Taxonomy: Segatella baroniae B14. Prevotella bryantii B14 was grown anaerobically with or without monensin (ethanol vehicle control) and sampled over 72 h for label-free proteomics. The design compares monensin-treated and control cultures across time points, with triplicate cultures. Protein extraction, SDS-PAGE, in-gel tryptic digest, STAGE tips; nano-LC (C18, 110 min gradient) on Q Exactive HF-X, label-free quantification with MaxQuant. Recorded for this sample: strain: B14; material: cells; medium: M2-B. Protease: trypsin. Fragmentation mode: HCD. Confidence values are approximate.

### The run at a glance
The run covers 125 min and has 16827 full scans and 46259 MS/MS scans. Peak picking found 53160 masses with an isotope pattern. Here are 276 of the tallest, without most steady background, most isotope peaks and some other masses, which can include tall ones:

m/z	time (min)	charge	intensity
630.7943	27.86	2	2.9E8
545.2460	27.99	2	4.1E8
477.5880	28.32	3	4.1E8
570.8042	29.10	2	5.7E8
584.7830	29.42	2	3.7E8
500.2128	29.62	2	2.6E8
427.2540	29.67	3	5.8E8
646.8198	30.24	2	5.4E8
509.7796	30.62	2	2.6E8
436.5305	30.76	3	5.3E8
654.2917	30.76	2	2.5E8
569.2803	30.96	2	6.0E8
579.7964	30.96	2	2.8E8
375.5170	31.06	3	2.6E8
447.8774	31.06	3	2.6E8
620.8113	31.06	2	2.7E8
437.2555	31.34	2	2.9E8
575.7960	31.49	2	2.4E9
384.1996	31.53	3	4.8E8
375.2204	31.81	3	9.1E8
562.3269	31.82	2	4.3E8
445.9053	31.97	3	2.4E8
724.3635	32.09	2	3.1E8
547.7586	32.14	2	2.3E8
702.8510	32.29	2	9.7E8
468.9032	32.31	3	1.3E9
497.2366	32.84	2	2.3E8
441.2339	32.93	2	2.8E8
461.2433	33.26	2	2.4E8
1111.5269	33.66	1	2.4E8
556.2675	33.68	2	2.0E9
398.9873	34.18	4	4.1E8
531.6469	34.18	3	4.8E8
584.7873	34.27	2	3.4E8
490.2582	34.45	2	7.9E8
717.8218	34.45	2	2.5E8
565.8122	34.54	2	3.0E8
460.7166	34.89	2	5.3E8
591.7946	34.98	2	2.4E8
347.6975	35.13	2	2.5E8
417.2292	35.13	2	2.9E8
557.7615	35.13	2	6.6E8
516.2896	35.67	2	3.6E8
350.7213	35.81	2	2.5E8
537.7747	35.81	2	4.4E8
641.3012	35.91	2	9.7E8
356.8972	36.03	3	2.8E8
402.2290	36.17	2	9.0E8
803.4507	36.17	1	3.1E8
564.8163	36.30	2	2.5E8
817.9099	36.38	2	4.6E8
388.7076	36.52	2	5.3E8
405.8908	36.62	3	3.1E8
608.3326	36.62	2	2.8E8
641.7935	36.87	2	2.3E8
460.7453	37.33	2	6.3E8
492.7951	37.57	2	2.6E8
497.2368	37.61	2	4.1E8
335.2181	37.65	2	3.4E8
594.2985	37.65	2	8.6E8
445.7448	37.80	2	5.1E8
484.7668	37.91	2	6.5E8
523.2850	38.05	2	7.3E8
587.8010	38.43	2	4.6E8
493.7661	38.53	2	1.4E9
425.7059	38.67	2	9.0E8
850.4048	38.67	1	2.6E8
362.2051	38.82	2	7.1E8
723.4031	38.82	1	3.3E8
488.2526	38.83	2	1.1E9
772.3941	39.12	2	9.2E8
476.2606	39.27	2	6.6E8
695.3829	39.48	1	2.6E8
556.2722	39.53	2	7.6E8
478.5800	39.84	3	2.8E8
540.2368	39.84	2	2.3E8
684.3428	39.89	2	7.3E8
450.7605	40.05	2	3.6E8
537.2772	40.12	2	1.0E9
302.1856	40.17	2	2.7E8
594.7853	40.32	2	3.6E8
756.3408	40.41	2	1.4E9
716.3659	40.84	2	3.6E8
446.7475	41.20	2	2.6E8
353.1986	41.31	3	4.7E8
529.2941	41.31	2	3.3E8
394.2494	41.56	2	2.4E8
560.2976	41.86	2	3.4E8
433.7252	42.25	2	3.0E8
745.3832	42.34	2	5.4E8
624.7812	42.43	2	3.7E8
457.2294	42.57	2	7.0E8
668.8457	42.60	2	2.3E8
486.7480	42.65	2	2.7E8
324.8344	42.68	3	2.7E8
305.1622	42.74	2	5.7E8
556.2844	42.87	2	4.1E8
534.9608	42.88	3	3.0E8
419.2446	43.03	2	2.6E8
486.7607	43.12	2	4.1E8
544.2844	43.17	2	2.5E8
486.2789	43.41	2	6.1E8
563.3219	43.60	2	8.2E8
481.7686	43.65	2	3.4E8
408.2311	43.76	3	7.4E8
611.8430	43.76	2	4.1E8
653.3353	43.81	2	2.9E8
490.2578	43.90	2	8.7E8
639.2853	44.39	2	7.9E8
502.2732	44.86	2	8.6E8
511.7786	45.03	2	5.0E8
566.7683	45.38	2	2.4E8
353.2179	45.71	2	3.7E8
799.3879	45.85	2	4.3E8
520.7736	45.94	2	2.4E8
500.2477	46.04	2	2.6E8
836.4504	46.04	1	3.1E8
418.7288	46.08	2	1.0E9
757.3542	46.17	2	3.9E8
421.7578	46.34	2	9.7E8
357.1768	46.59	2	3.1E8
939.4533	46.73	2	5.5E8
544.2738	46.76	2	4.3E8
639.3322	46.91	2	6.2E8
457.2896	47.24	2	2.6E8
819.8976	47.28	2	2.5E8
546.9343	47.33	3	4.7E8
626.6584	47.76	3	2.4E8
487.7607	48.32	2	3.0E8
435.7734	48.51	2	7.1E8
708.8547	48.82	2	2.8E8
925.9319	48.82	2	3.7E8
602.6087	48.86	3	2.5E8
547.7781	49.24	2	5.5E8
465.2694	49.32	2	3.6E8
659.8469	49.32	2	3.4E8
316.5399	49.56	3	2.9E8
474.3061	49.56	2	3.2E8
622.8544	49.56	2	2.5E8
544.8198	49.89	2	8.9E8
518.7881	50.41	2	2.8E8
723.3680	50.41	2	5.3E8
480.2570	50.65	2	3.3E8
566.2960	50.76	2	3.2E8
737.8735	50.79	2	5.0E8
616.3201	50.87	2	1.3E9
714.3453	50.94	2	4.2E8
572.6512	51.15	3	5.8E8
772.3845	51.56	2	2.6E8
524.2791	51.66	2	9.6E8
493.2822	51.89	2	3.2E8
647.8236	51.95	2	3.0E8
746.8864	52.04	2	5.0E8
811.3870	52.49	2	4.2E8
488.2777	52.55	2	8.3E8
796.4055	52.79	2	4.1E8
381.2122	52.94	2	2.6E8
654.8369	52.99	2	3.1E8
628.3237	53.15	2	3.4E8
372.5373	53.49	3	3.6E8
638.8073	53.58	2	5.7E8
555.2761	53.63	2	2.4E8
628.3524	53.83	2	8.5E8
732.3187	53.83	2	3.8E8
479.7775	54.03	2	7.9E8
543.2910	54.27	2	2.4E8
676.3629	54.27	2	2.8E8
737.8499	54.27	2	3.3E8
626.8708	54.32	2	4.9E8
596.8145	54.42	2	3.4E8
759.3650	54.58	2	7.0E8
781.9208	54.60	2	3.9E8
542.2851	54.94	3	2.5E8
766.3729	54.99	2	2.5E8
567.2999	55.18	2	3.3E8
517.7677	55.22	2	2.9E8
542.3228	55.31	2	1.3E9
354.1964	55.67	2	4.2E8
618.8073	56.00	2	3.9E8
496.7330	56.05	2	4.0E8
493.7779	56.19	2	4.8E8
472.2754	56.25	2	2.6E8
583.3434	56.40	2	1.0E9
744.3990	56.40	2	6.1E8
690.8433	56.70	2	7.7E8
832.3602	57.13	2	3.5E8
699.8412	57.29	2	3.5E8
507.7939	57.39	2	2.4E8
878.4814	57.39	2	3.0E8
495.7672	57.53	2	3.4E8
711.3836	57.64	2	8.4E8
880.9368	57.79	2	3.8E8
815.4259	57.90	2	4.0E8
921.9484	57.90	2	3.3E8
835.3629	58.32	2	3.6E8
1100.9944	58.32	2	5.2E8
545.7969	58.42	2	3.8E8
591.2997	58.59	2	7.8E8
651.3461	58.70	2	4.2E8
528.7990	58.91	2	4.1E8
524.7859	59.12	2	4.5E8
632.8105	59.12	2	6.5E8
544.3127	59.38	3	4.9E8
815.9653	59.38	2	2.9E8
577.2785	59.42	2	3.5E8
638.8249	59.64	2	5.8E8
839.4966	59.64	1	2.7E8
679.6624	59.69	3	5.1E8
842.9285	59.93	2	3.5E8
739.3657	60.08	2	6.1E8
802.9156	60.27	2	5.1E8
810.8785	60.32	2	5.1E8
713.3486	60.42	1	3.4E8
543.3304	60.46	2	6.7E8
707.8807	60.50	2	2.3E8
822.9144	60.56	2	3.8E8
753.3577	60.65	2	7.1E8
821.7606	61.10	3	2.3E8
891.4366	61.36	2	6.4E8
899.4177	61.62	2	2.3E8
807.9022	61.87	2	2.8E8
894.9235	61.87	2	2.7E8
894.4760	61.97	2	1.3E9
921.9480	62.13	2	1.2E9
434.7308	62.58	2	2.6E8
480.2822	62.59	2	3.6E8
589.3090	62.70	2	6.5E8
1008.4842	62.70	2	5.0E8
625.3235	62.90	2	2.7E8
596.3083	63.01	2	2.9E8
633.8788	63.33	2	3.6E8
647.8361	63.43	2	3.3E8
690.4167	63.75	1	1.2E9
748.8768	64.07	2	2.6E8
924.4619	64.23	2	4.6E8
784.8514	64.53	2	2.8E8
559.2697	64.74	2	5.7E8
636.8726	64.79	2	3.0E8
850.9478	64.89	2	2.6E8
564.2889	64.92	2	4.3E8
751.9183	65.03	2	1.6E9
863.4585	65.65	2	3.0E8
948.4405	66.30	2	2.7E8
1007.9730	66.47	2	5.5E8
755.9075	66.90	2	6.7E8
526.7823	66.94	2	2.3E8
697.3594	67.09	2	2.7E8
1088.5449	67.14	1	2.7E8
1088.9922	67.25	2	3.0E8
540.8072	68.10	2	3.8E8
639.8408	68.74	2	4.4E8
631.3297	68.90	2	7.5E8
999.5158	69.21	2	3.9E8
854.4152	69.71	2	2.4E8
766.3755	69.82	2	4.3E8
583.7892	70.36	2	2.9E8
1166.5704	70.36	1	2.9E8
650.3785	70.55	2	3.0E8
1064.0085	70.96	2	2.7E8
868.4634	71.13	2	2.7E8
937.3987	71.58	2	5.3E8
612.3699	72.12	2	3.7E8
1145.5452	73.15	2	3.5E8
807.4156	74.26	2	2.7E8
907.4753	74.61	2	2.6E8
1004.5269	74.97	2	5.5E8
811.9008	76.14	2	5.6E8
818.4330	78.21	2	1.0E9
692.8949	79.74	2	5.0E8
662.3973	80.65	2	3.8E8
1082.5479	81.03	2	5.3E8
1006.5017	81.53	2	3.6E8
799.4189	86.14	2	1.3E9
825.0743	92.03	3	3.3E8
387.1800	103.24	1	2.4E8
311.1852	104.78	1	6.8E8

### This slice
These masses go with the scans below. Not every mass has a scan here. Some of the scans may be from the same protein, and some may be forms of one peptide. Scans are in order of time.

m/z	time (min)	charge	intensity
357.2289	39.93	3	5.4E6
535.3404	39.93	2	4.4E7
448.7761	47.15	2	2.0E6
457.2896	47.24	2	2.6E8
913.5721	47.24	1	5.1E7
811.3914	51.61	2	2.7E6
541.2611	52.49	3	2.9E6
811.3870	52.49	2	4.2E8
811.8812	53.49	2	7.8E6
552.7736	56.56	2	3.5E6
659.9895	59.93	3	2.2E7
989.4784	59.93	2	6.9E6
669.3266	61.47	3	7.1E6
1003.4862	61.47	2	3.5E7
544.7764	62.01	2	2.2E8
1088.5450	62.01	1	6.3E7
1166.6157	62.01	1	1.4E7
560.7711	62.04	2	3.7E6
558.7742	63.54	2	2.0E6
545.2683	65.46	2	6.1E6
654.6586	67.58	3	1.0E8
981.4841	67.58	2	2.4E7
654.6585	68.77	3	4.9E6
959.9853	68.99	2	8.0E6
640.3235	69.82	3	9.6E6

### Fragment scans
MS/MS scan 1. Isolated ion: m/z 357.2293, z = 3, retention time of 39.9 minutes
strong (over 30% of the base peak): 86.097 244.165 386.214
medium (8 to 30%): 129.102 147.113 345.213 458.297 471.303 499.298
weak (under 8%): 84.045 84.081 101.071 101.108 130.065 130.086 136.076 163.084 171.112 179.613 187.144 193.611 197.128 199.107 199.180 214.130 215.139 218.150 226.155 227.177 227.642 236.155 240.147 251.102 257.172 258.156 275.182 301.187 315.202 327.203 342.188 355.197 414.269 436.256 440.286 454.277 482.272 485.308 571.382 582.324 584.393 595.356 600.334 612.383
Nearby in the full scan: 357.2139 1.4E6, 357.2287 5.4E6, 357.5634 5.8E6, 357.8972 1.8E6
Match: RTQIIITPK
Match probability: 99%
Competing matches: nothing close
Source protein: OmpA family protein (PBR_0350, D8DY01, Segatella baroniae)
Peak labels: 147.113 [y1]; 244.165 [y2]; 345.213 [y3]; 458.297 [y4]; 571.382 [y5]; 258.156 [b2]; 386.214 [b3]; 193.611 [b3++]; 499.298 [b4]; 612.383 [b5]; 129.102 [y1-H2O]; 130.086 [y1-NH3]; 226.155 [y2-H2O]; 327.203 [y3-H2O]; 440.286 [y4-H2O]; 240.147 [b2-H2O]; 482.272 [b4-NH3]; 595.356 [b5-NH3]; 471.303 [a4]; 171.112 [internal TP-CO]; 187.144 [internal IT-CO]; 197.128 [internal IT-H2O]; 199.107 [internal TP]; 199.180 [internal II-CO]; 215.139 [internal IT]; 227.177 [internal II]; 84.045 [Q-NH3 immonium]; 84.081 [K-NH3 immonium]; 86.097 [L/I immonium]; 101.071 [Q immonium]; 101.108 [K immonium]

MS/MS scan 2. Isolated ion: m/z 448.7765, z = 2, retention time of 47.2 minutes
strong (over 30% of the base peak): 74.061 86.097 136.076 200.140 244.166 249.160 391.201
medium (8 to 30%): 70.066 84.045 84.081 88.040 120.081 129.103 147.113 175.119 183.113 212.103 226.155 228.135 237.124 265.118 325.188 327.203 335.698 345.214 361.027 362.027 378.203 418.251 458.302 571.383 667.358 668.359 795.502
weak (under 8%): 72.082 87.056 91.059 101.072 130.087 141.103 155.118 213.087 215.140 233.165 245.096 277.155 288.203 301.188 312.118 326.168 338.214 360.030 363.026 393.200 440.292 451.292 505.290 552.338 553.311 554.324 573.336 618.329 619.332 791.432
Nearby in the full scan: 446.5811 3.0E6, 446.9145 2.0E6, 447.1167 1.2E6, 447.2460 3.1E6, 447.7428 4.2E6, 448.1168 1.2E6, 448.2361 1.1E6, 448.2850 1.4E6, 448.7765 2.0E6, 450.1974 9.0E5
Match: TQ[-17.0265]IIITPK
Match probability: 35%
Competing matches: nothing close
Source protein: OmpA family protein (PBR_0350, D8DY01, Segatella baroniae), if the peptide is right
Peak labels: 147.113 [y1]; 244.166 [y2]; 345.214 [y3]; 458.302 [y4]; 571.383 [y5]; 795.502 [y7]; 213.087 [b2]; 326.168 [b3]; 552.338 [b5]; 129.103 [y1-H2O]; 130.087 [y1-NH3]; 226.155 [y2-H2O]; 327.203 [y3-H2O]; 440.292 [y4-H2O]; 74.061 [a1]; 451.292 [internal Q[-17.0265]III]; 70.066 [P immonium]; 84.081 [K-NH3 immonium]; 86.097 [L/I immonium]

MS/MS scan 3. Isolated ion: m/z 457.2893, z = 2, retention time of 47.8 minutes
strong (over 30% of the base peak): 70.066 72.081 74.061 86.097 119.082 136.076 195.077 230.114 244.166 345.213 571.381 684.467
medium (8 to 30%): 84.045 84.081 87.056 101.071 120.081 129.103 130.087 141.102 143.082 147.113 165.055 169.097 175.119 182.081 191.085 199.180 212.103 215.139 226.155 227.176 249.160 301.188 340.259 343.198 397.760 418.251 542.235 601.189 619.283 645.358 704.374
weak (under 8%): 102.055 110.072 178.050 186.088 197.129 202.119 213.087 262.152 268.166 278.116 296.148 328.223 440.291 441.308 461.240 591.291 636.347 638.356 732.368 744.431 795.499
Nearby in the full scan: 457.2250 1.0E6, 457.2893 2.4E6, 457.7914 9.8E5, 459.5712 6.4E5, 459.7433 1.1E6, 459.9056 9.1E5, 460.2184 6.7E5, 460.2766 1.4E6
Against scan 1, this peptide measures about 156.10 Da lighter. Shared peaks include scan 1's y1, y2, y3 and y5. Moved by the same mass: that scan's b3 to 230.114 (b2 here), b4 to 343.198 (b3 here).
Match: TQIIITPK
Match probability: 99%
Competing matches: nothing close
Source protein: OmpA family protein (PBR_0350, D8DY01, Segatella baroniae)
Peak labels: 147.113 [y1]; 244.166 [y2]; 345.213 [y3]; 571.381 [y5]; 684.467 [y6]; 230.114 [b2]; 343.198 [b3]; 129.103 [y1-H2O]; 130.087 [y1-NH3]; 226.155 [y2-H2O]; 440.291 [y4-H2O]; 795.499 [y7-NH3]; 397.760 [y7-H2O++]; 212.103 [b2-H2O]; 213.087 [b2-NH3]; 74.061 [a1]; 202.119 [a2]; 197.129 [internal IT-H2O]; 199.180 [internal II-CO]; 215.139 [internal IT]; 227.176 [internal II]; 328.223 [internal IIT]; 340.259 [internal III]; 441.308 [internal IIIT]; 70.066 [P immonium]; 84.045 [Q-NH3 immonium]; 84.081 [K-NH3 immonium]; 86.097 [L/I immonium]; 101.071 [Q immonium]

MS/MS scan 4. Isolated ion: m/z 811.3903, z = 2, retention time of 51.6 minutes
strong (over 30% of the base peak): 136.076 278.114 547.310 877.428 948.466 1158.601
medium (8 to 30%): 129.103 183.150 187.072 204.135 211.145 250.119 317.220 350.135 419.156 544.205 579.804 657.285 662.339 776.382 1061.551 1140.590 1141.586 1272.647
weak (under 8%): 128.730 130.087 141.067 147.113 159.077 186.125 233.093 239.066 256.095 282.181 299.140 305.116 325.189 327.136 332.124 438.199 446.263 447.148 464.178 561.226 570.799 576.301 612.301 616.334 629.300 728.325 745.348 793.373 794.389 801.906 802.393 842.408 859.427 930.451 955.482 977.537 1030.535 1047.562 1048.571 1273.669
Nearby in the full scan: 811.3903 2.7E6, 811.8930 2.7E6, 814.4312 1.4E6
Match: GEYNPIATNDTELGK
Match probability: 99%
Competing matches: nothing close
Source protein: OmpA family protein (PBR_0350, D8DY01, Segatella baroniae)
Peak labels: 147.113 [y1]; 204.135 [y2]; 317.220 [y3]; 446.263 [y4]; 547.310 [y5]; 662.339 [y6]; 776.382 [y7]; 877.428 [y8]; 948.466 [y9]; 1061.551 [y10]; 1158.601 [y11]; 579.804 [y11++]; 1272.647 [y12]; 187.072 [b2]; 350.135 [b3]; 464.178 [b4]; 561.226 [b5]; 745.348 [b7]; 129.103 [y1-H2O]; 130.087 [y1-NH3]; 186.125 [y2-H2O]; 930.451 [y9-H2O]; 1140.590 [y11-H2O]; 1141.586 [y11-NH3]; 570.799 [y11-H2O++]; 332.124 [b3-H2O]; 447.148 [b4-NH3]; 544.205 [b5-NH3]; 657.285 [b6-NH3]; 728.325 [b7-NH3]; 159.077 [a2]; 802.393 [precursor-H2O++]; 183.150 [internal PI-CO]; 211.145 [internal PI]; 250.119 [internal YN-CO]; 278.114 [internal YN]; 282.181 [internal PIA]; 325.189 [internal NPI]; 612.301 [internal PIATND]; 136.076 [Y immonium]

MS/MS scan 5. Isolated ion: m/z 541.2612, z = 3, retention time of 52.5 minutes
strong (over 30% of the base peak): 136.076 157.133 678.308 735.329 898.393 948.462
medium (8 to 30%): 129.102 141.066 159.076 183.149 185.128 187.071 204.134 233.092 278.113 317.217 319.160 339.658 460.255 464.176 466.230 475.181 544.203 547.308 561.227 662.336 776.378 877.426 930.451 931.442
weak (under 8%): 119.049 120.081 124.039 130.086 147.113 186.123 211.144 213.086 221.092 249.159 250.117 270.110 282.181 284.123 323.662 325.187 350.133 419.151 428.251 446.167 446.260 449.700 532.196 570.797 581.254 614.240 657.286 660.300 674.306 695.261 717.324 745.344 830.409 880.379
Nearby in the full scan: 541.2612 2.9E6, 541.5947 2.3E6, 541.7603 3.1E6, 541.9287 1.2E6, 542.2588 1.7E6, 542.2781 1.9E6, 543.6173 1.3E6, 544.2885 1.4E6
The same neutral mass as scan 4, in a different charge state. The peaks in common include that scan's y2, y3, y4, y5, y6, y7, y8 and y9.
Match: GEYNPIATNDTELGK
Match probability: 99%
Competing matches: nothing close
Source protein: OmpA family protein (PBR_0350, D8DY01, Segatella baroniae)
Peak labels: 147.113 [y1]; 204.134 [y2]; 317.217 [y3]; 446.260 [y4]; 547.308 [y5]; 662.336 [y6]; 776.378 [y7]; 877.426 [y8]; 948.462 [y9]; 187.071 [b2]; 350.133 [b3]; 464.176 [b4]; 561.227 [b5]; 674.306 [b6]; 745.344 [b7]; 129.102 [y1-H2O]; 130.086 [y1-NH3]; 186.123 [y2-H2O]; 428.251 [y4-H2O]; 930.451 [y9-H2O]; 931.442 [y9-NH3]; 570.797 [y11-H2O++]; 446.167 [b4-H2O]; 544.203 [b5-NH3]; 657.286 [b6-NH3]; 159.076 [a2]; 157.133 [internal IA-CO]; 183.149 [internal PI-CO]; 185.128 [internal IA]; 211.144 [internal PI]; 250.117 [internal YN-CO]; 278.113 [internal YN]; 282.181 [internal PIA]; 325.187 [internal NPI]; 136.076 [Y immonium]

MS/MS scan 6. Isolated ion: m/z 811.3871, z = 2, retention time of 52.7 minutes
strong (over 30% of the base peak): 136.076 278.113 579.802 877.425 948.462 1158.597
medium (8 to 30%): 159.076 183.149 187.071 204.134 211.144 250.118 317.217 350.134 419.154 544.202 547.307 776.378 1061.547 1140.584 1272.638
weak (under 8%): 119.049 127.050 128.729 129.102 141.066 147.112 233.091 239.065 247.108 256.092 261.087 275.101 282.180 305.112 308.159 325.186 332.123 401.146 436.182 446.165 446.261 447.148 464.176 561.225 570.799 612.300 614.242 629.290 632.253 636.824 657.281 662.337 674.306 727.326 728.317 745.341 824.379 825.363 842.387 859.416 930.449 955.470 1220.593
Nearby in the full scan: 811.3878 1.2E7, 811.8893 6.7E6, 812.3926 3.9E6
The same neutral mass as scan 5, in a different charge state and at about the same time. The peaks in common include scan 5's y2, y3, y4, y5, y6, y7, y8 and y9.
Match: GEYNPIATNDTELGK
Match probability: 99%
Competing matches: nothing close
Source protein: OmpA family protein (PBR_0350, D8DY01, Segatella baroniae)
Peak labels: 147.112 [y1]; 204.134 [y2]; 317.217 [y3]; 446.261 [y4]; 547.307 [y5]; 662.337 [y6]; 776.378 [y7]; 877.425 [y8]; 948.462 [y9]; 1061.547 [y10]; 1158.597 [y11]; 579.802 [y11++]; 1272.638 [y12]; 636.824 [y12++]; 187.071 [b2]; 350.134 [b3]; 464.176 [b4]; 561.225 [b5]; 674.306 [b6]; 129.102 [y1-H2O]; 859.416 [y8-H2O]; 930.449 [y9-H2O]; 1140.584 [y11-H2O]; 570.799 [y11-H2O++]; 332.123 [b3-H2O]; 446.165 [b4-H2O]; 447.148 [b4-NH3]; 544.202 [b5-NH3]; 657.281 [b6-NH3]; 728.317 [b7-NH3]; 159.076 [a2]; 436.182 [a4]; 183.149 [internal PI-CO]; 211.144 [internal PI]; 250.118 [internal YN-CO]; 278.113 [internal YN]; 282.180 [internal PIA]; 325.186 [internal NPI]; 612.300 [internal PIATND]; 136.076 [Y immonium]

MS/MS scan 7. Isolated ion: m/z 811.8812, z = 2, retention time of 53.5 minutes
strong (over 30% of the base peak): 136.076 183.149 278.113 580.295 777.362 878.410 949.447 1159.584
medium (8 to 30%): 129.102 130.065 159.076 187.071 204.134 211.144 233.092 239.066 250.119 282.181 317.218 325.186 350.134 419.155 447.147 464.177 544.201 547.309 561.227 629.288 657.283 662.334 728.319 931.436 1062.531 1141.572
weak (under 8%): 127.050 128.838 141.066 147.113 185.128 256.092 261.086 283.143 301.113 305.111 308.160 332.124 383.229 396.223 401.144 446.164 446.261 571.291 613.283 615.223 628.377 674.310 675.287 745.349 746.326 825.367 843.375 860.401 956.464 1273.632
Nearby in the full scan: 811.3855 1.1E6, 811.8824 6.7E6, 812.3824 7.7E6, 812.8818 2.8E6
Relative to scan 4, the neutral mass is about 0.98 Da heavier. Shared peaks include scan 4's b5, b7, y1, y2, y3, y4, y5 and y6. Moved by the same mass: that scan's y7 to 777.362, y8 to 878.410, y9 to 949.447, y10 to 1062.531, y11 to 1159.584.
Match: GEYNPIATN[+0.9840]DTELGK
Match probability: 99%
Competing matches: nothing close
Source protein: OmpA family protein (PBR_0350, D8DY01, Segatella baroniae)
Peak labels: 147.113 [y1]; 204.134 [y2]; 317.218 [y3]; 446.261 [y4]; 547.309 [y5]; 662.334 [y6]; 777.362 [y7]; 878.410 [y8]; 949.447 [y9]; 1062.531 [y10]; 1159.584 [y11]; 580.295 [y11++]; 1273.632 [y12]; 187.071 [b2]; 350.134 [b3]; 464.177 [b4]; 561.227 [b5]; 674.310 [b6]; 745.349 [b7]; 129.102 [y1-H2O]; 860.401 [y8-H2O]; 931.436 [y9-H2O]; 1141.572 [y11-H2O]; 571.291 [y11-H2O++]; 332.124 [b3-H2O]; 446.164 [b4-H2O]; 447.147 [b4-NH3]; 544.201 [b5-NH3]; 657.283 [b6-NH3]; 728.319 [b7-NH3]; 159.076 [a2]; 183.149 [internal PI-CO]; 185.128 [internal IA]; 211.144 [internal PI]; 250.119 [internal YN-CO]; 278.113 [internal YN]; 282.181 [internal PIA]; 325.186 [internal NPI]; 383.229 [internal PIAT]; 396.223 [internal NPIA]; 613.283 [internal PIATN[+0.9840]D]; 136.076 [Y immonium]

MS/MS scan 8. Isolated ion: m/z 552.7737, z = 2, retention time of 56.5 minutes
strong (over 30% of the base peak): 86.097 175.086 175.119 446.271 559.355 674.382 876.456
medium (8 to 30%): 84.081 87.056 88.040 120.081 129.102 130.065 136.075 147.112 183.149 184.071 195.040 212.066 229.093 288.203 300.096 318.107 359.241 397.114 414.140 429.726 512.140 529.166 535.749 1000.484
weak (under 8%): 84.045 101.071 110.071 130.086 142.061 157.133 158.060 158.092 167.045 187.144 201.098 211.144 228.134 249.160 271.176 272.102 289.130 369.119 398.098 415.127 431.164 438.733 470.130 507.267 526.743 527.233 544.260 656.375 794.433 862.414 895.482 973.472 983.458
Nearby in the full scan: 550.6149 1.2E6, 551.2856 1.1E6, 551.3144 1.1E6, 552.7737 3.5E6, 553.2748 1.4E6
Match: NNW[+15.9949]DLSALR
Match probability: 90%
Competing matches: nothing close
Source protein: OmpA family protein (PBR_0350, D8DY01, Segatella baroniae)
Peak labels: 175.119 [y1]; 288.203 [y2]; 359.241 [y3]; 446.271 [y4]; 559.355 [y5]; 674.382 [y6]; 876.456 [y7]; 438.733 [y7++]; 229.093 [b2]; 431.164 [b3]; 158.092 [y1-NH3]; 271.176 [y2-NH3]; 656.375 [y6-H2O]; 429.726 [y7-H2O++]; 973.472 [y8-NH3]; 212.066 [b2-NH3]; 414.140 [b3-NH3]; 529.166 [b4-NH3]; 87.056 [a1]; 201.098 [a2]; 544.260 [precursor-NH3++]; 318.107 [internal W[+15.9949]D]; 86.097 [L/I immonium]; 88.040 [D immonium]

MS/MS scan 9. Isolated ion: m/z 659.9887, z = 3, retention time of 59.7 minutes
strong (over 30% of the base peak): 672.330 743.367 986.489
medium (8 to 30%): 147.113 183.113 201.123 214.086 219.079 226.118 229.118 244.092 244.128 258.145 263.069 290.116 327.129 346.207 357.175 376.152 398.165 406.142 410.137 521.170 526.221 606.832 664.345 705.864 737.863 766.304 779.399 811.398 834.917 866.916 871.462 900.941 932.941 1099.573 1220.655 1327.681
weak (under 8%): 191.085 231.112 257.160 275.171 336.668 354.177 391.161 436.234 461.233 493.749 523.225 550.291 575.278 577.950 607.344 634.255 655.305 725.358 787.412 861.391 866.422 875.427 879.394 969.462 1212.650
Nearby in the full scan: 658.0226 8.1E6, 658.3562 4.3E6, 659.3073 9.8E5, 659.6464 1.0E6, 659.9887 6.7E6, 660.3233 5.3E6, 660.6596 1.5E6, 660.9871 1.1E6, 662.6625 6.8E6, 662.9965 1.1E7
Match: LDQFM[+15.9949]DLIDKAPNDAQK
Match probability: 99%
Competing matches: nothing close
Source protein: OmpA family protein (PBR_0350, D8DY01, Segatella baroniae)
Peak labels: 147.113 [y1]; 275.171 [y2]; 346.207 [y3]; 461.233 [y4]; 575.278 [y5]; 672.330 [y6]; 336.668 [y6++]; 743.367 [y7]; 871.462 [y8]; 436.234 [y8++]; 986.489 [y9]; 493.749 [y9++]; 1099.573 [y10]; 550.291 [y10++]; 1212.650 [y11]; 606.832 [y11++]; 1327.681 [y12]; 664.345 [y12++]; 737.863 [y13++]; 811.398 [y14++]; 875.427 [y15++]; 932.941 [y16++]; 229.118 [b2]; 357.175 [b3]; 766.304 [b6]; 879.394 [b7]; 257.160 [y2-H2O]; 258.145 [y2-NH3]; 655.305 [y6-NH3]; 725.358 [y7-H2O]; 969.462 [y9-NH3]; 705.864 [y13-CH4SO++]; 779.399 [y14-CH4SO++]; 866.422 [y15-H2O++]; 866.916 [y15-NH3++]; 900.941 [y16-CH4SO++]; 634.255 [b5-NH3]; 201.123 [a2]; 244.092 [internal DQ]; 244.128 [internal DK]; 263.069 [internal M[+15.9949]D]; 327.129 [internal PND]; 376.152 [internal M[+15.9949]DL]; 391.161 [internal DQF]; 398.165 [internal APND]; 410.137 [internal FM[+15.9949]D]; 523.225 [internal FM[+15.9949]DL]

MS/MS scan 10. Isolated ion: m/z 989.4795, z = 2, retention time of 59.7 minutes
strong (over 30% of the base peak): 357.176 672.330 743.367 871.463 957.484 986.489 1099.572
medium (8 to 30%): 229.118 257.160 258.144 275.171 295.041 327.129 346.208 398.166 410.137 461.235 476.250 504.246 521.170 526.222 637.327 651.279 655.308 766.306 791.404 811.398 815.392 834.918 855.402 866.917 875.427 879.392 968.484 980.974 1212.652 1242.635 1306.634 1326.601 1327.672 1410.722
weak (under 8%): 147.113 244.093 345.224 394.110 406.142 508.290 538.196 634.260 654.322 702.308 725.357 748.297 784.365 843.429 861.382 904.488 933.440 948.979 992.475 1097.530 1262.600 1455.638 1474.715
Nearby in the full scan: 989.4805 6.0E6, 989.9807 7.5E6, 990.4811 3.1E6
The same neutral mass as scan 9, at another charge and at about the same time. Shared peaks include scan 9's y7, y8, y9, y10, y11, y12, y14++ and y15++.
Match: LDQFM[+15.9949]DLIDKAPNDAQK
Match probability: 99%
Competing matches: nothing close
Source protein: OmpA family protein (PBR_0350, D8DY01, Segatella baroniae)
Peak labels: 147.113 [y1]; 275.171 [y2]; 346.208 [y3]; 461.235 [y4]; 672.330 [y6]; 743.367 [y7]; 871.463 [y8]; 986.489 [y9]; 1099.572 [y10]; 1212.652 [y11]; 1327.672 [y12]; 1474.715 [y13]; 811.398 [y14++]; 875.427 [y15++]; 229.118 [b2]; 357.176 [b3]; 504.246 [b4]; 651.279 [b5]; 766.306 [b6]; 879.392 [b7]; 992.475 [b8]; 1306.634 [b11]; 257.160 [y2-H2O]; 258.144 [y2-NH3]; 654.322 [y6-H2O]; 655.308 [y6-NH3]; 725.357 [y7-H2O]; 968.484 [y9-H2O]; 1410.722 [y13-CH4SO]; 843.429 [y15-CH4SO++]; 866.917 [y15-NH3++]; 702.308 [b6-CH4SO]; 748.297 [b6-H2O]; 815.392 [b7-CH4SO]; 861.382 [b7-H2O]; 1242.635 [b11-CH4SO]; 476.250 [a4]; 957.484 [precursor-CH4SO++]; 980.974 [precursor-NH3++]; 244.093 [internal DQ]; 327.129 [internal PND]; 398.166 [internal APND]; 410.137 [internal FM[+15.9949]D]; 526.222 [internal PNDAQ]; 538.196 [internal DQFM[+15.9949]]

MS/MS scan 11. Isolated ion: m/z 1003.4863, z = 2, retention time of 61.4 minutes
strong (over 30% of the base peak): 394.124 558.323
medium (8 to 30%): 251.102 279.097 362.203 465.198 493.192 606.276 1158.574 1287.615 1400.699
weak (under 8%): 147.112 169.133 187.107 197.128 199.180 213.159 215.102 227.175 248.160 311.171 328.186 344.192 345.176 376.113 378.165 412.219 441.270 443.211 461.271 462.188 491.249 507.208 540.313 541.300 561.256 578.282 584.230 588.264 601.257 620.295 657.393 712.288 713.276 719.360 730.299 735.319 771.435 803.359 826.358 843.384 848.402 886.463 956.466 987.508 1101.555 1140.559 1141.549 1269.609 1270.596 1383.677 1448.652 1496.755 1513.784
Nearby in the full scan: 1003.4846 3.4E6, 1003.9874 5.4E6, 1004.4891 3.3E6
Match: DYDVLIEGNTDNVPVNTK
Match probability: 99%
Competing matches: nothing close
Source protein: OmpA family protein (PBR_0350, D8DY01, Segatella baroniae)
Peak labels: 147.112 [y1]; 248.160 [y2]; 362.203 [y3]; 461.271 [y4]; 558.323 [y5]; 657.393 [y6]; 771.435 [y7]; 886.463 [y8]; 987.508 [y9]; 1101.555 [y10]; 1158.574 [y11]; 1287.615 [y12]; 1400.699 [y13]; 1513.784 [y14]; 279.097 [b2]; 394.124 [b3]; 493.192 [b4]; 606.276 [b5]; 719.360 [b6]; 848.402 [b7]; 1448.652 [b13]; 344.192 [y3-H2O]; 345.176 [y3-NH3]; 540.313 [y5-H2O]; 541.300 [y5-NH3]; 1140.559 [y11-H2O]; 1141.549 [y11-NH3]; 1269.609 [y12-H2O]; 1270.596 [y12-NH3]; 1383.677 [y13-NH3]; 1496.755 [y14-NH3]; 376.113 [b3-H2O]; 588.264 [b5-H2O]; 251.102 [a2]; 465.198 [a4]; 578.282 [a5]; 169.133 [internal VP-CO]; 187.107 [internal DV-CO]; 197.128 [internal VP]; 199.180 [internal LI-CO]; 213.159 [internal VL]; 215.102 [internal DV]; 227.175 [internal LI]; 311.171 [internal NVP]; 328.186 [internal DVL]; 378.165 [internal YDV]; 412.219 [internal PVNT]; 441.270 [internal DVLI]; 491.249 [internal YDVL]

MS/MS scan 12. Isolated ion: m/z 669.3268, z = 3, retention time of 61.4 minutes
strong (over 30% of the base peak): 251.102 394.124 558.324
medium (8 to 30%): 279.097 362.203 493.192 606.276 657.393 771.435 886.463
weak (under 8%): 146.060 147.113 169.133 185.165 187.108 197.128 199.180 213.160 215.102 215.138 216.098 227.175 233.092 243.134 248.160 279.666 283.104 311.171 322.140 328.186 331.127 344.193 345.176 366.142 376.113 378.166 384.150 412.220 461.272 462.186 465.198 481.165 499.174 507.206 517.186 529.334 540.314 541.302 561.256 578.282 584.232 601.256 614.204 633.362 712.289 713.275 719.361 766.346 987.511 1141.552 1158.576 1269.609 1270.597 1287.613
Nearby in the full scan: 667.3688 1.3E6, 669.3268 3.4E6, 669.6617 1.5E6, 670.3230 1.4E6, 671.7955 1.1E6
Same neutral mass as scan 11, in a different charge state and at about the same time. The peaks in common include scan 11's y4, y5, y6, y7, y8, y9, y11 and y12.
Match: DYDVLIEGNTDNVPVNTK
Match probability: 99%
Competing matches: nothing close
Source protein: OmpA family protein (PBR_0350, D8DY01, Segatella baroniae)
Peak labels: 147.113 [y1]; 248.160 [y2]; 362.203 [y3]; 461.272 [y4]; 558.324 [y5]; 279.666 [y5++]; 657.393 [y6]; 771.435 [y7]; 886.463 [y8]; 987.511 [y9]; 1158.576 [y11]; 1287.613 [y12]; 279.097 [b2]; 394.124 [b3]; 493.192 [b4]; 606.276 [b5]; 719.361 [b6]; 344.193 [y3-H2O]; 345.176 [y3-NH3]; 540.314 [y5-H2O]; 541.302 [y5-NH3]; 1141.552 [y11-NH3]; 1269.609 [y12-H2O]; 1270.597 [y12-NH3]; 376.113 [b3-H2O]; 251.102 [a2]; 465.198 [a4]; 578.282 [a5]; 169.133 [internal VP-CO]; 185.165 [internal VL-CO]; 187.108 [internal DV-CO]; 197.128 [internal VP]; 199.180 [internal LI-CO]; 213.160 [internal VL]; 215.102 [internal DV]; 215.138 [internal IE-CO]; 216.098 [internal NT]; 227.175 [internal LI]; 243.134 [internal IE]; 311.171 [internal NVP]; 328.186 [internal DVL]; 331.127 [internal NTD]; 378.166 [internal YDV]; 412.220 [internal PVNT]

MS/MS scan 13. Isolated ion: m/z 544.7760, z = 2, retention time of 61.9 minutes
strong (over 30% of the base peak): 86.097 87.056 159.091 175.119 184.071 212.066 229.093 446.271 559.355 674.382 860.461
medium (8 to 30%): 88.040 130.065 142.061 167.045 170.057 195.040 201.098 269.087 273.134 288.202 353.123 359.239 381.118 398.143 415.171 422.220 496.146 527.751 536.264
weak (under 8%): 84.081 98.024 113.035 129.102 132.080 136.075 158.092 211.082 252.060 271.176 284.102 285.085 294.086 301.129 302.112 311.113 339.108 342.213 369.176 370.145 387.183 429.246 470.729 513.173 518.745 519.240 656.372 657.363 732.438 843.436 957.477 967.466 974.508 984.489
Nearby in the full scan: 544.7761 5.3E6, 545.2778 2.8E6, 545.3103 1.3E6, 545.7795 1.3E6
Compared with scan 8, the neutral mass is about 16.00 Da lighter. The peaks in common include scan 8's b2, y1, y2, y3, y4, y5 and y6. Shifted by that mass: that scan's b3 to 415.171, y7 to 860.461.
Match: NNWDLSALR
Match probability: 99%
Competing matches: nothing close
Source protein: OmpA family protein (PBR_0350, D8DY01, Segatella baroniae)
Peak labels: 175.119 [y1]; 288.202 [y2]; 359.239 [y3]; 446.271 [y4]; 559.355 [y5]; 674.382 [y6]; 860.461 [y7]; 974.508 [y8]; 229.093 [b2]; 415.171 [b3]; 158.092 [y1-NH3]; 271.176 [y2-NH3]; 342.213 [y3-NH3]; 429.246 [y4-NH3]; 656.372 [y6-H2O]; 843.436 [y7-NH3]; 422.220 [y7-NH3++]; 957.477 [y8-NH3]; 211.082 [b2-H2O]; 212.066 [b2-NH3]; 398.143 [b3-NH3]; 513.173 [b4-NH3]; 87.056 [a1]; 201.098 [a2]; 536.264 [precursor-NH3++]; 273.134 [internal NW-CO]; 301.129 [internal NW]; 302.112 [internal WD]; 86.097 [L/I immonium]; 88.040 [D immonium]; 159.091 [W immonium]

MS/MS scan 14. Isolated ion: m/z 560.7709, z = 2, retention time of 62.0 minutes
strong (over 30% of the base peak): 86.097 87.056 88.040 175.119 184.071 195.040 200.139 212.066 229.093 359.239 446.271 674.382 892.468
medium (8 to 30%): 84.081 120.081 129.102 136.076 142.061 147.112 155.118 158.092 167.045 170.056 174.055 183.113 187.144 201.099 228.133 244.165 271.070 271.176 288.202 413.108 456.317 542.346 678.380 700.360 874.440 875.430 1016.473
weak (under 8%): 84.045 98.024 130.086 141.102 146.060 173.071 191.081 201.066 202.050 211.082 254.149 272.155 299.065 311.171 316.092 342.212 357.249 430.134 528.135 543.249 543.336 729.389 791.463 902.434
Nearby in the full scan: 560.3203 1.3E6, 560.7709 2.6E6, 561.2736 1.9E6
Against scan 13, this peptide measures about 31.99 Da heavier. The peaks in common include scan 13's b2, y1, y2, y3, y4 and y6.
Match: NNW[+31.9898]DLSALR
Match probability: 90%
Competing matches: nothing close
Source protein: OmpA family protein (PBR_0350, D8DY01, Segatella baroniae)
Peak labels: 175.119 [y1]; 288.202 [y2]; 359.239 [y3]; 446.271 [y4]; 674.382 [y6]; 229.093 [b2]; 158.092 [y1-NH3]; 271.176 [y2-NH3]; 342.212 [y3-NH3]; 874.440 [y7-H2O]; 875.430 [y7-NH3]; 211.082 [b2-H2O]; 212.066 [b2-NH3]; 430.134 [b3-NH3]; 87.056 [a1]; 201.099 [a2]; 86.097 [L/I immonium]; 88.040 [D immonium]

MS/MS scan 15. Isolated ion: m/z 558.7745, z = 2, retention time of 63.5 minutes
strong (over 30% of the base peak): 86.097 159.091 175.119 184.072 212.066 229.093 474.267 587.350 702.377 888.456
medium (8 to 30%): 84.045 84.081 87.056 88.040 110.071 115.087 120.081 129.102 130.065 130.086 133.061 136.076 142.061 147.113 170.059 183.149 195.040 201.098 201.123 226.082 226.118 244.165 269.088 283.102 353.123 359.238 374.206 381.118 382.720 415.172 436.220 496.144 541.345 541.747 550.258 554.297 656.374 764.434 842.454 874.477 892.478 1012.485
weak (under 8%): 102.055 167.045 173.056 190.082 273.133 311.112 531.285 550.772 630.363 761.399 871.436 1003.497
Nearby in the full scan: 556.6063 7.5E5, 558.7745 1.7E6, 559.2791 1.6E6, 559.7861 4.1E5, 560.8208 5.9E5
Relative to scan 13, the neutral mass is about 28.00 Da heavier. The peaks in common include that scan's b2, b3, y1 and y3. Shifted by that mass: scan 13's y4 to 474.267, y5 to 587.350, y6 to 702.377, y7 to 888.456.
Match: NNWDLS[+27.9949]ALR
Match probability: 90%
Competing matches: nothing close
Source protein: OmpA family protein (PBR_0350, D8DY01, Segatella baroniae)
Peak labels: 175.119 [y1]; 359.238 [y3]; 474.267 [y4]; 587.350 [y5]; 702.377 [y6]; 888.456 [y7]; 229.093 [b2]; 415.172 [b3]; 871.436 [y7-NH3]; 436.220 [y7-NH3++]; 212.066 [b2-NH3]; 87.056 [a1]; 201.098 [a2]; 550.258 [precursor-NH3++]; 86.097 [L/I immonium]; 88.040 [D immonium]; 159.091 [W immonium]

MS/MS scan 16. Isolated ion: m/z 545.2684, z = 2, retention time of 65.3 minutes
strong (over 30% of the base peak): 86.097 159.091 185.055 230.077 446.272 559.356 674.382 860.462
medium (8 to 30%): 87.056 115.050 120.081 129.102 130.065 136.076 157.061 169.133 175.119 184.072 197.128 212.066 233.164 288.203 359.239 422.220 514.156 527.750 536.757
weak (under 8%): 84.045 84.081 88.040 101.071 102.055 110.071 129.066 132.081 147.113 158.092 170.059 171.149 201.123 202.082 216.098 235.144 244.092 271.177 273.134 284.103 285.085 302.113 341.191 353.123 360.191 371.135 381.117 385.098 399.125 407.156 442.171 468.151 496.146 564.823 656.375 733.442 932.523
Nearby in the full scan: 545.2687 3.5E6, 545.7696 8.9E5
Against scan 13, this peptide measures about 0.98 Da heavier. The peaks in common include that scan's y1, y2, y3, y4, y5, y6 and y7. Moved by the same mass: that scan's b2 to 230.077.
Match: NN[+0.9840]WDLSALR
Match probability: 80%
Competing matches: N[+0.9840]NWDLSALR (prob. 20%)
The fragments leave the site open.
Source protein: OmpA family protein (PBR_0350, D8DY01, Segatella baroniae)
Peak labels (top candidate): 175.119 [y1]; 288.203 [y2]; 359.239 [y3]; 446.272 [y4]; 559.356 [y5]; 674.382 [y6]; 860.462 [y7]; 230.077 [b2]; 158.092 [y1-NH3]; 271.177 [y2-NH3]; 656.375 [y6-H2O]; 422.220 [y7-NH3++]; 212.066 [b2-H2O]; 514.156 [b4-NH3]; 87.056 [a1]; 202.082 [a2]; 536.757 [precursor-NH3++]; 201.123 [internal LS]; 302.113 [internal N[+0.9840]W]; 86.097 [L/I immonium]; 88.040 [D immonium]; 159.091 [W immonium]

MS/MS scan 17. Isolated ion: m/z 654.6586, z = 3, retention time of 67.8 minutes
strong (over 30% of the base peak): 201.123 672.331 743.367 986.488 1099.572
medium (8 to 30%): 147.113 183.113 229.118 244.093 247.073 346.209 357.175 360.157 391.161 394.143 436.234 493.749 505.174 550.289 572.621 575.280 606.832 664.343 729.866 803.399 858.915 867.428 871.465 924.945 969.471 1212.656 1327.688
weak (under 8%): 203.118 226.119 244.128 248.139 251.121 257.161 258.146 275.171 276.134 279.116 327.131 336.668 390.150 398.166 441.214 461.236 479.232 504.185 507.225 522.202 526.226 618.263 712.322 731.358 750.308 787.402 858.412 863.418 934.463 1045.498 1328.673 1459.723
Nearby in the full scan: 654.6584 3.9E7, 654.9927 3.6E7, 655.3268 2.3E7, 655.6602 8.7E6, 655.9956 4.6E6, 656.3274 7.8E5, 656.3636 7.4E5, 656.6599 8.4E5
Against scan 9, the neutral mass is about 15.99 Da lighter. Shared peaks include that scan's y9, y9++, y10, y10++, y11, y11++, y12 and y12++. Moved by the same mass, divided by the ion's charge: that scan's b6 to 750.308, y13++ to 729.866, y14++ to 803.399, y15++ to 867.428, y16++ to 924.945.
Match: LDQFMDLIDKAPNDAQK
Match probability: 99%
Competing matches: nothing close
Source protein: OmpA family protein (PBR_0350, D8DY01, Segatella baroniae)
Peak labels: 147.113 [y1]; 275.171 [y2]; 346.209 [y3]; 461.236 [y4]; 575.280 [y5]; 672.331 [y6]; 336.668 [y6++]; 743.367 [y7]; 871.465 [y8]; 436.234 [y8++]; 986.488 [y9]; 493.749 [y9++]; 1099.572 [y10]; 550.289 [y10++]; 1212.656 [y11]; 606.832 [y11++]; 1327.688 [y12]; 664.343 [y12++]; 729.866 [y13++]; 803.399 [y14++]; 867.428 [y15++]; 924.945 [y16++]; 229.118 [b2]; 357.175 [b3]; 750.308 [b6]; 257.161 [y2-H2O]; 258.146 [y2-NH3]; 969.471 [y9-NH3]; 858.915 [y15-NH3++]; 618.263 [b5-NH3]; 201.123 [a2]; 244.093 [internal DQ]; 244.128 [internal DK]; 247.073 [internal MD]; 248.139 [internal QF-CO]; 251.121 [internal FM-CO]; 276.134 [internal QF]; 279.116 [internal FM]; 327.131 [internal PND]; 360.157 [internal MDL]; 391.161 [internal DQF]; 394.143 [internal FMD]; 398.166 [internal APND]; 507.225 [internal FMDL]; 522.202 [internal DQFM]; 526.226 [internal PNDAQ]

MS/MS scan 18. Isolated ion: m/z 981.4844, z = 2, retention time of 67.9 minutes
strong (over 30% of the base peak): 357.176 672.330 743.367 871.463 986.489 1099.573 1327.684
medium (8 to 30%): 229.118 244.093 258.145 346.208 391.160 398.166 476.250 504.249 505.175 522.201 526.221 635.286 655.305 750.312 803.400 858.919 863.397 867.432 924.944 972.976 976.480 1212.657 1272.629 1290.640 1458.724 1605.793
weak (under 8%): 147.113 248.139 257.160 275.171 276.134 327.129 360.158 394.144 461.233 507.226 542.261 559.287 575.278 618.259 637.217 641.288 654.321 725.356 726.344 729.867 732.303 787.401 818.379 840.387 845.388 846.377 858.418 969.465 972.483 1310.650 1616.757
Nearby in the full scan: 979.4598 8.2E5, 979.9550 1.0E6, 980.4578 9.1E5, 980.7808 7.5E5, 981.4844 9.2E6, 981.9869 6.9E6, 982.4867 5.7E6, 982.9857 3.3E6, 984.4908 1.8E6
The same neutral mass as scan 17, in a different charge state and at about the same time. Shared peaks include that scan's y9, y10, y11, y12, y13++, y14++, y15++ and y16++.
Match: LDQFMDLIDKAPNDAQK
Match probability: 99%
Competing matches: nothing close
Source protein: OmpA family protein (PBR_0350, D8DY01, Segatella baroniae)
Peak labels: 147.113 [y1]; 275.171 [y2]; 346.208 [y3]; 461.233 [y4]; 575.278 [y5]; 672.330 [y6]; 743.367 [y7]; 871.463 [y8]; 986.489 [y9]; 1099.573 [y10]; 1212.657 [y11]; 1327.684 [y12]; 1458.724 [y13]; 729.867 [y13++]; 1605.793 [y14]; 803.400 [y14++]; 867.432 [y15++]; 924.944 [y16++]; 229.118 [b2]; 357.176 [b3]; 504.249 [b4]; 635.286 [b5]; 750.312 [b6]; 863.397 [b7]; 976.480 [b8]; 1290.640 [b11]; 1616.757 [b14]; 257.160 [y2-H2O]; 258.145 [y2-NH3]; 654.321 [y6-H2O]; 655.305 [y6-NH3]; 725.356 [y7-H2O]; 726.344 [y7-NH3]; 969.465 [y9-NH3]; 1310.650 [y12-NH3]; 858.418 [y15-H2O++]; 858.919 [y15-NH3++]; 618.259 [b5-NH3]; 732.303 [b6-H2O]; 845.388 [b7-H2O]; 846.377 [b7-NH3]; 1272.629 [b11-H2O]; 476.250 [a4]; 972.483 [precursor-H2O++]; 972.976 [precursor-NH3++]; 244.093 [internal DQ]; 248.139 [internal QF-CO]; 276.134 [internal QF]; 327.129 [internal PND]; 360.158 [internal MDL]; 391.160 [internal DQF]; 394.144 [internal FMD]; 398.166 [internal APND]; 507.226 [internal FMDL]; 522.201 [internal DQFM]; 526.221 [internal PNDAQ]

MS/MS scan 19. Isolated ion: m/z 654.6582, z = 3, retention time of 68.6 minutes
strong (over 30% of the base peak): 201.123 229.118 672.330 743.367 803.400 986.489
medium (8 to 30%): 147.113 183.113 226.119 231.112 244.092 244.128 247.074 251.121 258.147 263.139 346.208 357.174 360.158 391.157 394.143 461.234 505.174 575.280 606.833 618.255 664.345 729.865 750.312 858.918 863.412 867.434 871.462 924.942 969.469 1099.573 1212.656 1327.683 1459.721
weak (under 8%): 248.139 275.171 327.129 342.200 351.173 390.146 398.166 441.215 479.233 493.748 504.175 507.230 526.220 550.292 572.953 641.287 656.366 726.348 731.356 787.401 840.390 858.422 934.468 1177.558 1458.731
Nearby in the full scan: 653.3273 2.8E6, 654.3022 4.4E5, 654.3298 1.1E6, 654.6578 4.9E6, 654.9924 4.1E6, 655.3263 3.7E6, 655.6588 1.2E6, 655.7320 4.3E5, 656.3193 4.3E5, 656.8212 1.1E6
Same precursor as scan 17. The peaks in common include that scan's y11, y11++, y12, y12++, y13++, y14++, y15++ and y16++.
Match: LDQFMDLIDKAPNDAQK
Match probability: 99%
Competing matches: nothing close
Source protein: OmpA family protein (PBR_0350, D8DY01, Segatella baroniae)
Peak labels: 147.113 [y1]; 275.171 [y2]; 346.208 [y3]; 461.234 [y4]; 575.280 [y5]; 672.330 [y6]; 743.367 [y7]; 871.462 [y8]; 986.489 [y9]; 493.748 [y9++]; 1099.573 [y10]; 550.292 [y10++]; 1212.656 [y11]; 606.833 [y11++]; 1327.683 [y12]; 664.345 [y12++]; 1458.731 [y13]; 729.865 [y13++]; 803.400 [y14++]; 867.434 [y15++]; 924.942 [y16++]; 229.118 [b2]; 357.174 [b3]; 750.312 [b6]; 258.147 [y2-NH3]; 726.348 [y7-NH3]; 969.469 [y9-NH3]; 858.422 [y15-H2O++]; 858.918 [y15-NH3++]; 618.255 [b5-NH3]; 201.123 [a2]; 244.092 [internal DQ]; 244.128 [internal DK]; 247.074 [internal MD]; 327.129 [internal PND]; 342.200 [internal DLI]; 360.158 [internal MDL]; 394.143 [internal FMD]; 398.166 [internal APND]; 507.230 [internal FMDL]

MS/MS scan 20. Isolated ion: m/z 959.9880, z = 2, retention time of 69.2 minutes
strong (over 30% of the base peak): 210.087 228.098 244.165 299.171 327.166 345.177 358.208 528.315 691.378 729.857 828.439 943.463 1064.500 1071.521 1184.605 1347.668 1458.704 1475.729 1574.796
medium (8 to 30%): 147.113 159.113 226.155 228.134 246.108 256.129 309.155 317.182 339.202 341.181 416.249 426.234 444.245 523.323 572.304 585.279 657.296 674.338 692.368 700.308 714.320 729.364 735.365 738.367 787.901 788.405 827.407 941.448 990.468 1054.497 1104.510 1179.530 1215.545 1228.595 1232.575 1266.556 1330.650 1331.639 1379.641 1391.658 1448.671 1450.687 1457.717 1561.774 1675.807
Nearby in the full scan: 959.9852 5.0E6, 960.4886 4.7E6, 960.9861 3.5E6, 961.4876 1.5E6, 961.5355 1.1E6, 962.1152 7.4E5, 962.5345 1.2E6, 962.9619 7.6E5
Match: ASSVVQYLQDHYGINPK
Match probability: 99%
Competing matches: nothing close
Source protein: OmpA family protein (PBR_0350, D8DY01, Segatella baroniae)
Peak labels: 147.113 [y1]; 244.165 [y2]; 358.208 [y3]; 528.315 [y5]; 691.378 [y6]; 828.439 [y7]; 943.463 [y8]; 1071.521 [y9]; 1184.605 [y10]; 1347.668 [y11]; 674.338 [y11++]; 1475.729 [y12]; 738.367 [y12++]; 1574.796 [y13]; 787.901 [y13++]; 246.108 [b3]; 345.177 [b4]; 444.245 [b5]; 572.304 [b6]; 735.365 [b7]; 1228.595 [b11]; 1391.658 [b12]; 1448.671 [b13]; 1561.774 [b14]; 1675.807 [b15]; 226.155 [y2-H2O]; 341.181 [y3-NH3]; 1054.497 [y9-NH3]; 1330.650 [y11-NH3]; 1457.717 [y12-H2O]; 1458.704 [y12-NH3]; 729.364 [y12-H2O++]; 729.857 [y12-NH3++]; 228.098 [b3-H2O]; 327.166 [b4-H2O]; 426.234 [b5-H2O]; 317.182 [a4]; 416.249 [a5]; 228.134 [internal VQ]; 788.405 [y13++ isotope]

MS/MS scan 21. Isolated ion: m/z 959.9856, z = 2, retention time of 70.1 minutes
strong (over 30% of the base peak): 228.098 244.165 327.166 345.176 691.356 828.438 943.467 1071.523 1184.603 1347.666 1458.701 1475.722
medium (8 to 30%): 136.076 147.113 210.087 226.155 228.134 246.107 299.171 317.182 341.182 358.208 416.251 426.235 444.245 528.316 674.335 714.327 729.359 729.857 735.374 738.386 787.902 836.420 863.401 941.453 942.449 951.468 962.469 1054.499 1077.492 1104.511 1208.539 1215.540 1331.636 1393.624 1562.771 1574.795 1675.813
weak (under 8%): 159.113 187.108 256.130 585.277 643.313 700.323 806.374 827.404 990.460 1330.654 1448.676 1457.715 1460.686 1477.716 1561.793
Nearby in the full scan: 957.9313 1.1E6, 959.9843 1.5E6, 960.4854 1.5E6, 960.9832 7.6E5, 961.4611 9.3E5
The same precursor as scan 20. Recurring here: scan 20's y8, y9, y10, y11, y11++, y12, y13 and y13++.
Match: ASSVVQYLQDHYGINPK
Match probability: 99%
Competing matches: nothing close
Source protein: OmpA family protein (PBR_0350, D8DY01, Segatella baroniae)
Peak labels: 147.113 [y1]; 244.165 [y2]; 358.208 [y3]; 528.316 [y5]; 828.438 [y7]; 943.467 [y8]; 1071.523 [y9]; 1184.603 [y10]; 1347.666 [y11]; 674.335 [y11++]; 1475.722 [y12]; 1574.795 [y13]; 787.902 [y13++]; 246.107 [b3]; 345.176 [b4]; 444.245 [b5]; 735.374 [b7]; 1448.676 [b13]; 1675.813 [b15]; 226.155 [y2-H2O]; 341.182 [y3-NH3]; 1054.499 [y9-NH3]; 1330.654 [y11-NH3]; 1457.715 [y12-H2O]; 1458.701 [y12-NH3]; 729.359 [y12-H2O++]; 729.857 [y12-NH3++]; 228.098 [b3-H2O]; 327.166 [b4-H2O]; 426.235 [b5-H2O]; 317.182 [a4]; 416.251 [a5]; 951.468 [precursor-NH3++]; 159.113 [internal SV-CO]; 187.108 [internal SV]; 228.134 [internal VQ]; 136.076 [Y immonium]

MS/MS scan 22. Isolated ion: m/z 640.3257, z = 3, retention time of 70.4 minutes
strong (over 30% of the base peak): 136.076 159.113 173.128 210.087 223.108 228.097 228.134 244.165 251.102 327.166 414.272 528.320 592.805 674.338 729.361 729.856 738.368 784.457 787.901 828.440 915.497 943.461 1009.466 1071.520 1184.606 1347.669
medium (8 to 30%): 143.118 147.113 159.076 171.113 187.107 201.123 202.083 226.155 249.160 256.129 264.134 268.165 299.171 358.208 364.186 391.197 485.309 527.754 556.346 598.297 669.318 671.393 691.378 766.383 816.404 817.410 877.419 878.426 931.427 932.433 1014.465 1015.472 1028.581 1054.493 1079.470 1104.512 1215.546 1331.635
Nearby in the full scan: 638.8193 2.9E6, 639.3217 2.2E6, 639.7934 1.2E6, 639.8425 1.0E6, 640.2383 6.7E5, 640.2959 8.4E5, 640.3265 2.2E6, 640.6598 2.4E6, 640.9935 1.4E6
Same neutral mass as scan 21, at another charge and at about the same time. Recurring here: that scan's y3, y7, y8, y9, y10, y11, y11++ and y13++.
Match: ASSVVQYLQDHYGINPK
Match probability: 99%
Competing matches: nothing close
Source protein: OmpA family protein (PBR_0350, D8DY01, Segatella baroniae)
Peak labels: 147.113 [y1]; 244.165 [y2]; 358.208 [y3]; 691.378 [y6]; 828.440 [y7]; 943.461 [y8]; 1071.520 [y9]; 1184.606 [y10]; 592.805 [y10++]; 1347.669 [y11]; 674.338 [y11++]; 738.368 [y12++]; 787.901 [y13++]; 159.076 [b2]; 226.155 [y2-H2O]; 1054.493 [y9-NH3]; 527.754 [y9-NH3++]; 729.361 [y12-H2O++]; 729.856 [y12-NH3++]; 228.097 [b3-H2O]; 327.166 [b4-H2O]; 878.426 [b16-NH3++]; 143.118 [internal GI-CO]; 159.113 [internal SV-CO]; 171.113 [internal GI]; 187.107 [internal SV]; 228.134 [internal VQ]; 391.197 [internal VQY]; 136.076 [Y immonium]

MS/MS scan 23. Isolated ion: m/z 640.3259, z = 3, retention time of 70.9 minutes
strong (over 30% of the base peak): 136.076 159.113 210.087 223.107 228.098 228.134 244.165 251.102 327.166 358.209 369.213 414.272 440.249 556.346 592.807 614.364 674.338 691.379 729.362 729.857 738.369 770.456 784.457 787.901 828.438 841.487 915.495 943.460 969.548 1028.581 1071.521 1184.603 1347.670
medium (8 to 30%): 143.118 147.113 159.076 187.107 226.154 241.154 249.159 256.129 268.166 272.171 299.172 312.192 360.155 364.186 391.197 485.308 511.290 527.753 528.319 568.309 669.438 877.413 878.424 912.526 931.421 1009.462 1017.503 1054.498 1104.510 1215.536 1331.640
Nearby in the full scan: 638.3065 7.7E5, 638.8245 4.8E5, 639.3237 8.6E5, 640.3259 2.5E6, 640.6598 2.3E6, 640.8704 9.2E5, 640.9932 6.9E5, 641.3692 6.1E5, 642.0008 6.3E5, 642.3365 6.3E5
The same precursor as scan 22 and at about the same time. The peaks in common include scan 22's y8, y9, y10, y10++, y11, y11++, y12++ and y13++.
Match: ASSVVQYLQDHYGINPK
Match probability: 99%
Competing matches: nothing close
Source protein: OmpA family protein (PBR_0350, D8DY01, Segatella baroniae)
Peak labels: 147.113 [y1]; 244.165 [y2]; 358.209 [y3]; 528.319 [y5]; 691.379 [y6]; 828.438 [y7]; 943.460 [y8]; 1071.521 [y9]; 1184.603 [y10]; 592.807 [y10++]; 1347.670 [y11]; 674.338 [y11++]; 738.369 [y12++]; 787.901 [y13++]; 159.076 [b2]; 226.154 [y2-H2O]; 511.290 [y5-NH3]; 1054.498 [y9-NH3]; 527.753 [y9-NH3++]; 729.362 [y12-H2O++]; 729.857 [y12-NH3++]; 228.098 [b3-H2O]; 327.166 [b4-H2O]; 878.424 [b16-NH3++]; 159.113 [internal SV-CO]; 187.107 [internal SV]; 228.134 [internal VQ]; 391.197 [internal VQY]; 136.076 [Y immonium]
Probable second peptide in the scan: SYIMDIAAPGLK, 2+, precursor 639.84. Ions: 251.102 [b2]; 364.186 [b3]; 414.272 [y4]; 485.308 [y5]; 556.346 [y6]; 784.457 [y8]; 915.495 [y9]; 1028.581 [y10]

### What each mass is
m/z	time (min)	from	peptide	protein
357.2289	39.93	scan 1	RTQIIITPK	OmpA family protein (D8DY01)
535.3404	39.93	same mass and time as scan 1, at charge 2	RTQIIITPK	OmpA family protein (D8DY01)
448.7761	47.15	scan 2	TQ[-17.0265]IIITPK (only a guess)	OmpA family protein (D8DY01), if the peptide is right
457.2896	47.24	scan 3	TQIIITPK	OmpA family protein (D8DY01)
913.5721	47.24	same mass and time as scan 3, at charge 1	TQIIITPK	OmpA family protein (D8DY01)
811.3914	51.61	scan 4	GEYNPIATNDTELGK	OmpA family protein (D8DY01)
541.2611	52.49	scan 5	GEYNPIATNDTELGK	OmpA family protein (D8DY01)
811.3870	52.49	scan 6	GEYNPIATNDTELGK	OmpA family protein (D8DY01)
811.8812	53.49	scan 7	GEYNPIATN[+0.9840]DTELGK	OmpA family protein (D8DY01)
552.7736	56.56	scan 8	NNW[+15.9949]DLSALR	OmpA family protein (D8DY01)
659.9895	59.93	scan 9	LDQFM[+15.9949]DLIDKAPNDAQK	OmpA family protein (D8DY01)
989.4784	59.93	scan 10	LDQFM[+15.9949]DLIDKAPNDAQK	OmpA family protein (D8DY01)
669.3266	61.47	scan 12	DYDVLIEGNTDNVPVNTK	OmpA family protein (D8DY01)
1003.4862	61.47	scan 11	DYDVLIEGNTDNVPVNTK	OmpA family protein (D8DY01)
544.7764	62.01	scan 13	NNWDLSALR	OmpA family protein (D8DY01)
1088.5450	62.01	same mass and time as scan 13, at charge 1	NNWDLSALR	OmpA family protein (D8DY01)
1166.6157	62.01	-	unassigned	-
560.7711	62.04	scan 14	NNW[+31.9898]DLSALR	OmpA family protein (D8DY01)
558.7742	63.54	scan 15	NNWDLS[+27.9949]ALR	OmpA family protein (D8DY01)
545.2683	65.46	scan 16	NN[+0.9840]WDLSALR (site uncertain)	OmpA family protein (D8DY01)
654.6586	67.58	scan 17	LDQFMDLIDKAPNDAQK	OmpA family protein (D8DY01)
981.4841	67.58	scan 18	LDQFMDLIDKAPNDAQK	OmpA family protein (D8DY01)
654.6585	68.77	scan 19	LDQFMDLIDKAPNDAQK	OmpA family protein (D8DY01)
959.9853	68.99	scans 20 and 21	ASSVVQYLQDHYGINPK	OmpA family protein (D8DY01)
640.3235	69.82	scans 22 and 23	ASSVVQYLQDHYGINPK	OmpA family protein (D8DY01)

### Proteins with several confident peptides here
- Scans 1, 3, 4, 5, 6, 7, 8, 9, 10, 11, 12, 13, 14, 15, 16, 17, 18, 19, 20, 21, 22 and 23: 7 peptides of OmpA family protein (PBR_0350, D8DY01, Segatella baroniae). These scans cover residues 183-200, 209-234, 242-256 and 261-286 of its 286 residues. Scan 2 may belong here too.